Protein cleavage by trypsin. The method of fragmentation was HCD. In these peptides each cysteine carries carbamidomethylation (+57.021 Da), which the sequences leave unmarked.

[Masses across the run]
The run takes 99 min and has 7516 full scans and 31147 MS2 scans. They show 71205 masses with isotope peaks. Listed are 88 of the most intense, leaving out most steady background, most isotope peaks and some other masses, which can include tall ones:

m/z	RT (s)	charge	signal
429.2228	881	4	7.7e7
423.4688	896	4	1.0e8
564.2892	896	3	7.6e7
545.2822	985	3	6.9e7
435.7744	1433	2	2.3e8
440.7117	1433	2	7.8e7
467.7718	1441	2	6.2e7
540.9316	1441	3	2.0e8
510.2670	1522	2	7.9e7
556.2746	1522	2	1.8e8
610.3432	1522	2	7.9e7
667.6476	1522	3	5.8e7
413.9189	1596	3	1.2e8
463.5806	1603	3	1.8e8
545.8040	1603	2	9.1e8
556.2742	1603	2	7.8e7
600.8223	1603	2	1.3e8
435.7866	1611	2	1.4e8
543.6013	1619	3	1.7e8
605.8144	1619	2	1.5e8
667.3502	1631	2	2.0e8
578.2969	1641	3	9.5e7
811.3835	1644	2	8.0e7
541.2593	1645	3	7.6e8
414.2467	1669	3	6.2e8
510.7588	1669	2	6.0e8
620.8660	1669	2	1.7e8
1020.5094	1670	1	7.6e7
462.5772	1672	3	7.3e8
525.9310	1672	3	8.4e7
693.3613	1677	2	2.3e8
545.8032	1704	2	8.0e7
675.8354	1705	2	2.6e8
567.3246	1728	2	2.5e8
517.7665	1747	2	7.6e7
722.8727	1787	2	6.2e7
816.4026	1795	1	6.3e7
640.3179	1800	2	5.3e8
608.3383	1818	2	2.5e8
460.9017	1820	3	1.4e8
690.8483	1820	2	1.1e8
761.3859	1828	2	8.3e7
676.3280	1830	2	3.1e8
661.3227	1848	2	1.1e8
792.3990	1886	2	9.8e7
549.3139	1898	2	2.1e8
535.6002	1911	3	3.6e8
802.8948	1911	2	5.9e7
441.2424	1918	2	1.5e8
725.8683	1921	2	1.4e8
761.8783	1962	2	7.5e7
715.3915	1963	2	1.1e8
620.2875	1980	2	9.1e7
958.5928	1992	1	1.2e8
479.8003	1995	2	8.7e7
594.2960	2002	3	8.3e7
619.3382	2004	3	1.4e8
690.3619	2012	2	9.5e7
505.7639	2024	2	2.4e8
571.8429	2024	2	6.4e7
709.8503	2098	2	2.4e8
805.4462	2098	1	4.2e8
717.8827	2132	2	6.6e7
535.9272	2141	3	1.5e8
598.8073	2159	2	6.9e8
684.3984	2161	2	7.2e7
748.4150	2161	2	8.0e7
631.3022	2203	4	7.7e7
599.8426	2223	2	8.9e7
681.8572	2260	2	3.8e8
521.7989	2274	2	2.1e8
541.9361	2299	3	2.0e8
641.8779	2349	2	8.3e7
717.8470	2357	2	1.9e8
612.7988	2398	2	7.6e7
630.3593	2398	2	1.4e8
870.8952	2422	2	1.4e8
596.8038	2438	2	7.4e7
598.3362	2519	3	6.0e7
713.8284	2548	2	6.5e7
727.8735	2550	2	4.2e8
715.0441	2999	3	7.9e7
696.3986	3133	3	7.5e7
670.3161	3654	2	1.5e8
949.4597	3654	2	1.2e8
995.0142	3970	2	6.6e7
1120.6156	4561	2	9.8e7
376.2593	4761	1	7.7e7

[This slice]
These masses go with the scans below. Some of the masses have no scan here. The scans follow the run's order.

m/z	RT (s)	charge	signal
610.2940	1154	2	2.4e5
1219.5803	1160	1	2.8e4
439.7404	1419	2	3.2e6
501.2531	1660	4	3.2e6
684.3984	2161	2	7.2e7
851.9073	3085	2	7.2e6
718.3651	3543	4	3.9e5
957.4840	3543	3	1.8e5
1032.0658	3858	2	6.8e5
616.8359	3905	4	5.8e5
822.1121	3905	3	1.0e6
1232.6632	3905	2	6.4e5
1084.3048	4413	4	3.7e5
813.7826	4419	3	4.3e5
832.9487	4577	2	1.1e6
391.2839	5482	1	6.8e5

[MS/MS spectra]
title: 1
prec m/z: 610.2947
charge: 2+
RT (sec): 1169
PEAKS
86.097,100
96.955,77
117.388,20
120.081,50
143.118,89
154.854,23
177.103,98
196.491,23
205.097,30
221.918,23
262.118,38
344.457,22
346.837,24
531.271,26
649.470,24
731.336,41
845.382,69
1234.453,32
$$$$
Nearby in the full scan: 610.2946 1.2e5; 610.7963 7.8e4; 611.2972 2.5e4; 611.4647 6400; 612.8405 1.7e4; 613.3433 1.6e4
Fragment matches: y4 at 531.271 | y6 +AE at 731.336 | y7 +N at 845.382 | b2 +GF at 205.097 | b3 +G at 262.118 | a2 at 177.103 | immonium L/I at 86.097 | immonium F at 120.081
Candidates:
#1 GFGINAENNQR, probability 99%

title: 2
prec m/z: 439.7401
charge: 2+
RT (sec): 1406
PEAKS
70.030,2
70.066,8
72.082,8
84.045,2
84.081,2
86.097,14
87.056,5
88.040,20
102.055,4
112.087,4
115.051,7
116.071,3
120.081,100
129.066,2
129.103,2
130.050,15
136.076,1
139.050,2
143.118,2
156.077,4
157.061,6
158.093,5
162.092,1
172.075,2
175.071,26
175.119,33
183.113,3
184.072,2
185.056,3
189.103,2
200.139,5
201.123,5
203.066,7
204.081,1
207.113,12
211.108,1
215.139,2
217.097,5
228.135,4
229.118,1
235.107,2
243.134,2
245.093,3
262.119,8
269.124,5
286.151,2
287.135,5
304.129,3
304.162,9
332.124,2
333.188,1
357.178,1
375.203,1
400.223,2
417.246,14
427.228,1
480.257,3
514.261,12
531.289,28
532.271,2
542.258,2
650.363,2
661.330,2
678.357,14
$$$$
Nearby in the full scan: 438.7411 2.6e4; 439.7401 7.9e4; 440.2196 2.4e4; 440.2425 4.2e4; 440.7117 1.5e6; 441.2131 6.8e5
Fragment matches: y1 +R at 175.119 | y3 +GT at 333.188 | y4 +F at 480.257 | y6 +AV at 650.363 | b2 +EV at 229.118 | y1-NH3 at 158.093 | b2-H2O at 211.108 | a1 at 102.055 | a2 at 201.123 | AVFG internal at 375.203 | immonium V at 72.082 | immonium E-H2O at 84.045 | immonium R-NH3 at 112.087 | immonium F at 120.081
Candidates:
#1 EVAVFGTR, probability 55%
#2 KAFDLER, probability 10%
Another sequence also explains some of the peaks.

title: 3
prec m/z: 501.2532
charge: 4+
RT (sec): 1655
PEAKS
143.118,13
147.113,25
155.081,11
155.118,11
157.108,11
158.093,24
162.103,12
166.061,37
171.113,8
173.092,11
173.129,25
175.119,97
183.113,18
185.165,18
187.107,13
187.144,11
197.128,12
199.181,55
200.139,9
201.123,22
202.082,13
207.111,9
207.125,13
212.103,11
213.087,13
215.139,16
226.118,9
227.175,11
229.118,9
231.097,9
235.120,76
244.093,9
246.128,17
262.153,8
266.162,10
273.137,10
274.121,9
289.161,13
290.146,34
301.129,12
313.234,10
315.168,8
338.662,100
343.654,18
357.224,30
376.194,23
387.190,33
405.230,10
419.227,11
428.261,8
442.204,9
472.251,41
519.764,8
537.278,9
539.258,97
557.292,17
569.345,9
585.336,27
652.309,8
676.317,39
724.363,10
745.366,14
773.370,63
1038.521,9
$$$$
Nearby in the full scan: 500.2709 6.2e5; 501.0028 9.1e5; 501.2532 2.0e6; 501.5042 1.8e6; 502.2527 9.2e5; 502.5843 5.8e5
Fragment matches: y1 +R at 175.119 | y2 +S at 262.153 | y3 +N at 376.194 | y4 +Y at 539.258 | y5 +H at 676.317 | y5 2+ at 338.662 | y6 +P at 773.370 | y6 2+ at 387.190 | y1-H2O at 157.108 | y1-NH3 at 158.093
Candidates:
#1 CVEINKGALMLPHYNSR, probability 90%

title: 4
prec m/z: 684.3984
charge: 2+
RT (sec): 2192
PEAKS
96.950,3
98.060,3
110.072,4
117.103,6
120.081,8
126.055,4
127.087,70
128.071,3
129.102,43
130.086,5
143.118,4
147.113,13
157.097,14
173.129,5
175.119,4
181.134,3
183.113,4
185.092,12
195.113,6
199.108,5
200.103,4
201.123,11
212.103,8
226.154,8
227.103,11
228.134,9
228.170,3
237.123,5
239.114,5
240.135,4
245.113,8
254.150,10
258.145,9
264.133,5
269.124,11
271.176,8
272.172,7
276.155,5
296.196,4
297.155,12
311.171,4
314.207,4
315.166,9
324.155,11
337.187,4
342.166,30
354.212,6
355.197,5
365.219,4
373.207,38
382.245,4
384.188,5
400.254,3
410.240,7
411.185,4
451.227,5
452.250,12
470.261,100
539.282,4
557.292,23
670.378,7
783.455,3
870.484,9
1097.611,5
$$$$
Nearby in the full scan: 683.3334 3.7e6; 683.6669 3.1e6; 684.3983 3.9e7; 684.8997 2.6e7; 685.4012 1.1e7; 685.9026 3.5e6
Fragment matches: y1 +K at 147.113 | y2 +E at 276.155 | y3 +P at 373.207 | y4 +P at 470.261 | y5 +S at 557.292 | y6 +I at 670.378 | y7 +I at 783.455 | y8 +S at 870.484 | y11 +GGL at 1097.611 | b2 +(+43.01)-VK at 271.176 | y1-H2O at 129.102 | y1-NH3 at 130.086 | y2-H2O at 258.145 | y3-H2O at 355.197 | y4-H2O at 452.250 | y5-H2O at 539.282 | b2-NH3 at 254.150 | b3-NH3 at 311.171 | GGL internal at 228.134 | LSI-H2O internal at 296.196 | LSI internal at 314.207 | GGLS internal at 315.166 | PPE internal at 324.155 | SPPE internal at 411.185
Candidates:
#1 (+43.01)-VKGGLSIISPPEK, probability 80%
#2 VK(+43.01)GGLSIISPPEK, probability 5%
Localization is not certain.

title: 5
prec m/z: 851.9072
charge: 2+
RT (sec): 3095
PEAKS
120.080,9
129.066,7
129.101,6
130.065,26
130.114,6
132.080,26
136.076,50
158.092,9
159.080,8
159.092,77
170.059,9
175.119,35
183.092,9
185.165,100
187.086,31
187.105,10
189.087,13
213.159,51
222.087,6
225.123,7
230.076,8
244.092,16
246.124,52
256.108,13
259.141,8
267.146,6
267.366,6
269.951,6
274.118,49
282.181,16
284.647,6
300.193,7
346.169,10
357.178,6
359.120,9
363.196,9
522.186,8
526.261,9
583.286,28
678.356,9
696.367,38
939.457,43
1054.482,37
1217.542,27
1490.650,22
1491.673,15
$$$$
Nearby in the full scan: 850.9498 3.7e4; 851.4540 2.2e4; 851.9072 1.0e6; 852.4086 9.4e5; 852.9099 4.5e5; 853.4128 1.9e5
Fragment matches: y1 +R at 175.119 | y3 +ST at 363.196 | y4 +Y at 526.261 | y5 +G at 583.286 | y6 +L at 696.367 | y8 +NE at 939.457 | y9 +D at 1054.482 | y10 +Y at 1217.542 | y12 +SW at 1490.650 | b2 +LV at 213.159 | b3 +S at 300.193 | y1-NH3 at 158.092 | y2-NH3 at 259.141 | y3-NH3 at 346.169 | y6-H2O at 678.356 | b3-H2O at 282.181 | a2 at 185.165 | ST internal at 189.087 | DN internal at 230.076 | NE internal at 244.092 | SW-CO internal at 246.124 | SW-H2O internal at 256.108 | SW internal at 274.118 | NEL internal at 357.178 | DNE internal at 359.120 | YDNE internal at 522.186 | immonium Y at 136.076 | immonium W at 159.092
Candidates:
#1 LVSWYDNELGYSTR, probability 99%

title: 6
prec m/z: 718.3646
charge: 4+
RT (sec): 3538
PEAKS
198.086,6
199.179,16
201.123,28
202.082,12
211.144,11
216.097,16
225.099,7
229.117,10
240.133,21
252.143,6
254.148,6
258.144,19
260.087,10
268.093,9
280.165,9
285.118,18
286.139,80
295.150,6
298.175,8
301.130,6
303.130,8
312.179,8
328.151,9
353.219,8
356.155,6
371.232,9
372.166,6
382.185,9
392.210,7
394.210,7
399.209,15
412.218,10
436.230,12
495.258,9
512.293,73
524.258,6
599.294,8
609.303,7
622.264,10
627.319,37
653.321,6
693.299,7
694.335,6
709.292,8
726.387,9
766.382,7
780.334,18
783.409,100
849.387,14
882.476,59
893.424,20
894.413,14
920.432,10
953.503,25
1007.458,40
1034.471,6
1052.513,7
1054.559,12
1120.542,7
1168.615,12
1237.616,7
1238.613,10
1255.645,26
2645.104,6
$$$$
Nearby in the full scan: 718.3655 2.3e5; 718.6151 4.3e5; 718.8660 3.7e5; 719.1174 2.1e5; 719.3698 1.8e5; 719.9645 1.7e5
Fragment matches: y2 +HR at 312.179 | y3 +S at 399.209 | y4 +I at 512.293 | y5 +D at 627.319 | y6 +V at 726.387 | y7 +G at 783.409 | y7 2+ at 392.210 | y8 +V at 882.476 | y10 +TA at 1054.559 | y12 +SN at 1255.645 | b3 +GDL at 286.139 | y2-NH3 at 295.150 | y3-NH3 at 382.185 | y5-H2O at 609.303 | y7-NH3 at 766.382 | y12-H2O at 1237.616 | y12-NH3 at 1238.613 | b13-H2O 2+ at 694.335 | a3 at 258.144 | NT-H2O internal at 198.086 | LS internal at 201.123 | SN internal at 202.082 | PL internal at 211.144 | NT internal at 216.097 | SH internal at 225.099 | DL internal at 229.117 | PLS-H2O internal at 280.165 | SNT-H2O internal at 285.118 | PLS internal at 298.175 | YH internal at 301.130 | SNT internal at 303.130 | YHA internal at 372.166 | NPLS internal at 412.218 | HAIN internal at 436.230
Candidates:
#1 GDLLSASYYHAINPLSNTAVGVDISHR, probability 90%

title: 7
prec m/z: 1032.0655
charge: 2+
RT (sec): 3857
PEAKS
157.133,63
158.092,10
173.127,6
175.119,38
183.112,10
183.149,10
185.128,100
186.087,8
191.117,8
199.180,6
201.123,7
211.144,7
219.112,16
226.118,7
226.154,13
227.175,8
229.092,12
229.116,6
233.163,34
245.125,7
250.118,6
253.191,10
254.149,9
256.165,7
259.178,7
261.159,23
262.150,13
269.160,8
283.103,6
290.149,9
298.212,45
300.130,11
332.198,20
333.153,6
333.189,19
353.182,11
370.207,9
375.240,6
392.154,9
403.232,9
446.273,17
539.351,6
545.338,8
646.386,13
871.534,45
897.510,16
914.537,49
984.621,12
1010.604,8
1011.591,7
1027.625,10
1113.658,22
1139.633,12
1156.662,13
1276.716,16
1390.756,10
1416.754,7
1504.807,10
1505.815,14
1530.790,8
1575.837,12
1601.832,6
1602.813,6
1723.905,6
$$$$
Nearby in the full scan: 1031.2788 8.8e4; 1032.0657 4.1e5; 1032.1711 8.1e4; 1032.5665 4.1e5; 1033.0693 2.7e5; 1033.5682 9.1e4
Fragment matches: -
Candidates: not identified

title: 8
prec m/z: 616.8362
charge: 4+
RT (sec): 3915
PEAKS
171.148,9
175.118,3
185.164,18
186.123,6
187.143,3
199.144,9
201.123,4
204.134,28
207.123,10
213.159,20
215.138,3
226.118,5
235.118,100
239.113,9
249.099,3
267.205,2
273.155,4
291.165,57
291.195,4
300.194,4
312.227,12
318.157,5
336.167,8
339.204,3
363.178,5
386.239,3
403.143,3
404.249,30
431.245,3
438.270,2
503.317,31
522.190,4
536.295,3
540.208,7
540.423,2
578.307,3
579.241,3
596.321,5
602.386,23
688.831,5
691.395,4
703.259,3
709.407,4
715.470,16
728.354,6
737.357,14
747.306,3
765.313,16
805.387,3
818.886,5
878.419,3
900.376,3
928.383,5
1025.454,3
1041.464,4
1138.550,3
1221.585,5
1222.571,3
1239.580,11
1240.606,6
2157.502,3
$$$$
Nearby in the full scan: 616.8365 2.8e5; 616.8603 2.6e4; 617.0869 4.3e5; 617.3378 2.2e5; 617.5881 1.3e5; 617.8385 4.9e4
Fragment matches: y2 +GK at 204.134 | y3 +S at 291.165 | y4 +L at 404.249 | y5 +V at 503.317 | y6 +V at 602.386 | y7 +L at 715.470 | b2 +PH at 235.118 | b3 +T at 336.167 | b5 +IF at 596.321 | b6 +L at 709.407 | b13 2+ at 737.357 | b14 2+ +Y at 818.886 | y2-H2O at 186.123 | y3-H2O at 273.155 | y4-H2O at 386.239 | b3-H2O at 318.157 | b5-H2O at 578.307 | b6-H2O at 691.395 | b13-H2O 2+ at 728.354 | a2 at 207.123 | VV-CO internal at 171.148 | LV-CO internal at 185.164 | TI-CO internal at 187.143 | VV internal at 199.144 | LS internal at 201.123 | LV internal at 213.159 | TI internal at 215.138 | PQ internal at 226.118 | HT internal at 239.113 | VLS internal at 300.194 | LVV internal at 312.227 | LPQ internal at 339.204 | PQH internal at 363.178 | TDAD internal at 403.143
Candidates:
#1 PHTIFLPQHTDADYILVVLSGK, probability 99%

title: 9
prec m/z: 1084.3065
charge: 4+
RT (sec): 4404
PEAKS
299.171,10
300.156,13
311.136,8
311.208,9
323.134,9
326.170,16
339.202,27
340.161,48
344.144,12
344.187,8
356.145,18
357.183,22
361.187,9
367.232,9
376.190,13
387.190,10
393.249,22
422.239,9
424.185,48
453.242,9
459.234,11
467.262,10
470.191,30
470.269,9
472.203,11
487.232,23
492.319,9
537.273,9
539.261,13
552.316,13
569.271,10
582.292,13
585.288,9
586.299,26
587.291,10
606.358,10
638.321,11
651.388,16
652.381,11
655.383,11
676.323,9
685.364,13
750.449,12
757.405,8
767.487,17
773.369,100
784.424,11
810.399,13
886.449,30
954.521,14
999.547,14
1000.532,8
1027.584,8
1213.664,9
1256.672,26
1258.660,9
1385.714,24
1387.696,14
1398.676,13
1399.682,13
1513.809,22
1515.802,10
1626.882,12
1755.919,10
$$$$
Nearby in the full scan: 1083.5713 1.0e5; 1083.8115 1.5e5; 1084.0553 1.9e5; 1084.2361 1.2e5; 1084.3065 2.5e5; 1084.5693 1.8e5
Fragment matches: y3 +NSR at 376.190 | y4 +Y at 539.261 | y5 +H at 676.323 | y6 +P at 773.369 | y6 2+ at 387.190 | y7 +L at 886.449 | y8 +L at 999.547 | y11 +GSL at 1256.672 | y12 +E at 1385.714 | y13 +K at 1513.809 | y13 2+ at 757.405 | y14 +I at 1626.882 | y15 +E at 1755.919 | y26 3+ at 1000.532 | b3 +FFE at 424.185 | b4 +I at 537.273 | b5 +T at 638.321 | PQL internal at 339.202 | NPQ internal at 340.161 | DLD internal at 344.144 | PEE internal at 356.145 | FVN internal at 361.187 | NPQL internal at 453.242 | PQLQ internal at 467.262 | PEEN internal at 470.191 | QDLD internal at 472.203
Candidates:
#1 FFEITPEENPQLQDLDIFVNSVEIKEGSLLLPHYNSR as its M+3 isotope, probability 85%

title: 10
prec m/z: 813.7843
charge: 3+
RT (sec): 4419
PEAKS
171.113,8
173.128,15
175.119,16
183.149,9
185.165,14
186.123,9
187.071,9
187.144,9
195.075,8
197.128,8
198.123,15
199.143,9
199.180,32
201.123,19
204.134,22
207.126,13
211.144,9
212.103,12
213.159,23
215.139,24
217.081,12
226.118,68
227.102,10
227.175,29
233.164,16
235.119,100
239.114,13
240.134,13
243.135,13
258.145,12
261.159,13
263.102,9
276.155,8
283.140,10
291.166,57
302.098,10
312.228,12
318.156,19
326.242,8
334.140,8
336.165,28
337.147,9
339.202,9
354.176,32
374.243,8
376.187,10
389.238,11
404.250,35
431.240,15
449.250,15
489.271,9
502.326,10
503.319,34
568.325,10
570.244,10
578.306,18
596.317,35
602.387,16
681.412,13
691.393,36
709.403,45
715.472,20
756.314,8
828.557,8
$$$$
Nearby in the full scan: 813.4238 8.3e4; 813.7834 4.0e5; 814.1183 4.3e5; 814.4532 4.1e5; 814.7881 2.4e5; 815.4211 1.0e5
Fragment matches: y2 +GK at 204.134 | y3 +S at 291.166 | y4 +L at 404.250 | y5 +V at 503.319 | y6 +V at 602.387 | y7 +L at 715.472 | y8 +I at 828.557 | b2 +PH at 235.119 | b3 +T at 336.165 | b4 +I at 449.250 | b5 +F at 596.317 | b6 +L at 709.403 | y2-H2O at 186.123 | b3-H2O at 318.156 | b4-H2O at 431.240 | b5-H2O at 578.306 | b6-H2O at 691.393 | a2 at 207.126 | a5 at 568.325 | a6 at 681.412 | LS-CO internal at 173.128 | LP-CO internal at 183.149 | LV-CO internal at 185.165 | DA internal at 187.071 | TI-CO internal at 187.144 | TI-H2O internal at 197.128 | PQ-CO internal at 198.123 | VV internal at 199.143 | IL-CO internal at 199.180 | LS internal at 201.123 | LP internal at 211.144 | LV internal at 213.159 | TI internal at 215.139 | TD internal at 217.081 | PQ internal at 226.118 | IL internal at 227.175 | IF-CO internal at 233.164 | HT internal at 239.114 | LSG-H2O internal at 240.134 | LSG internal at 258.145 | IF internal at 261.159 | DF internal at 263.102 | DAD internal at 302.098 | LVV internal at 312.228 | ILV internal at 326.242 | ADF internal at 334.140 | LPQ internal at 339.202 | PQQ internal at 354.176 | IFL internal at 374.243 | DFI internal at 376.187 | DFIL internal at 489.271
Candidates:
#1 PHTIFLPQQTDADFILVVLSGK, probability 98%

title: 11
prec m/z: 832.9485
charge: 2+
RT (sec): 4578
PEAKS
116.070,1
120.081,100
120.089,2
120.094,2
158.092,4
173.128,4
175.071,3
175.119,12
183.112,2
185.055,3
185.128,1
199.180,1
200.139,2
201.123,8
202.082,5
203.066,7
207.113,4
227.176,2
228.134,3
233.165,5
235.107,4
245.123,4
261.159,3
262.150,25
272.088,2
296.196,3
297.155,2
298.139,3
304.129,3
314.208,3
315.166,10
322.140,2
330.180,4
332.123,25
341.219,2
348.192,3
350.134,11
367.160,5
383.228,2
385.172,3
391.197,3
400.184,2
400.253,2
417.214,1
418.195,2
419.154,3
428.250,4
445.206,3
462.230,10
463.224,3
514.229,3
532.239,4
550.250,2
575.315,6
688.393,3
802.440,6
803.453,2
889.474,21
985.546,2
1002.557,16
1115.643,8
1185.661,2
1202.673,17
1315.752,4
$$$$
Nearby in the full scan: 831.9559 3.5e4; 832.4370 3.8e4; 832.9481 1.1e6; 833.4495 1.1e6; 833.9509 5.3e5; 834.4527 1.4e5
Fragment matches: y1 +R at 175.119 | y2 +S at 262.150 | y3 +E at 391.197 | y4 +A at 462.230 | y5 +I at 575.315 | y6 +L at 688.393 | y7 +N at 802.440 | y8 +S at 889.474 | y9 +L at 1002.557 | y10 +L at 1115.643 | y11 +S at 1202.673 | y12 +L at 1315.752 | b2 +DS at 203.066 | b3 +F at 350.134 | b5 +LS at 550.250 | y1-NH3 at 158.092 | y2-NH3 at 245.123 | b2-H2O at 185.055 | b3-H2O at 332.123 | b4-H2O at 445.206 | b5-H2O at 532.239 | b11-H2O at 1185.661 | a2 at 175.071 | a3 at 322.140 | LS-CO internal at 173.128 | LS-H2O internal at 183.112 | IA internal at 185.128 | LL-CO internal at 199.180 | NL-CO internal at 200.139 | LS internal at 201.123 | SN internal at 202.082 | SF-CO internal at 207.113 | LL internal at 227.176 | NL internal at 228.134 | FL-CO internal at 233.165 | SF internal at 235.107 | FL internal at 261.159 | LSL-H2O internal at 296.196 | LSN-H2O internal at 297.155 | LSL internal at 314.208 | LSN internal at 315.166 | SFL-H2O internal at 330.180 | NLI internal at 341.219 | SFL internal at 348.192 | LLSN internal at 428.250 | immonium F at 120.081
Candidates:
#1 DSFLSLLSNLIAESR, probability 99%

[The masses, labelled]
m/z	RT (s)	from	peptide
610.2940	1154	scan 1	GFGINAENNQR
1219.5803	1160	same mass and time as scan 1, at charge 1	GFGINAENNQR
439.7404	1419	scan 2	EVAVFGTR (uncertain)
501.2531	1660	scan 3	CVEINKGALMLPHYNSR
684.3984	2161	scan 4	(+43.01)-VKGGLSIISPPEK (site uncertain)
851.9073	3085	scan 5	LVSWYDNELGYSTR
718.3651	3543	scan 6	GDLLSASYYHAINPLSNTAVGVDISHR
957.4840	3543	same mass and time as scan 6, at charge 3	GDLLSASYYHAINPLSNTAVGVDISHR
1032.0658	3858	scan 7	no label
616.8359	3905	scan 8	PHTIFLPQHTDADYILVVLSGK
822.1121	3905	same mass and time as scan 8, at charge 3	PHTIFLPQHTDADYILVVLSGK
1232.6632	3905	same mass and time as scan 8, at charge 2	PHTIFLPQHTDADYILVVLSGK
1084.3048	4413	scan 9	FFEITPEENPQLQDLDIFVNSVEIKEGSLLLPHYNSR as its M+3 isotope
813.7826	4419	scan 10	PHTIFLPQQTDADFILVVLSGK
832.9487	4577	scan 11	DSFLSLLSNLIAESR
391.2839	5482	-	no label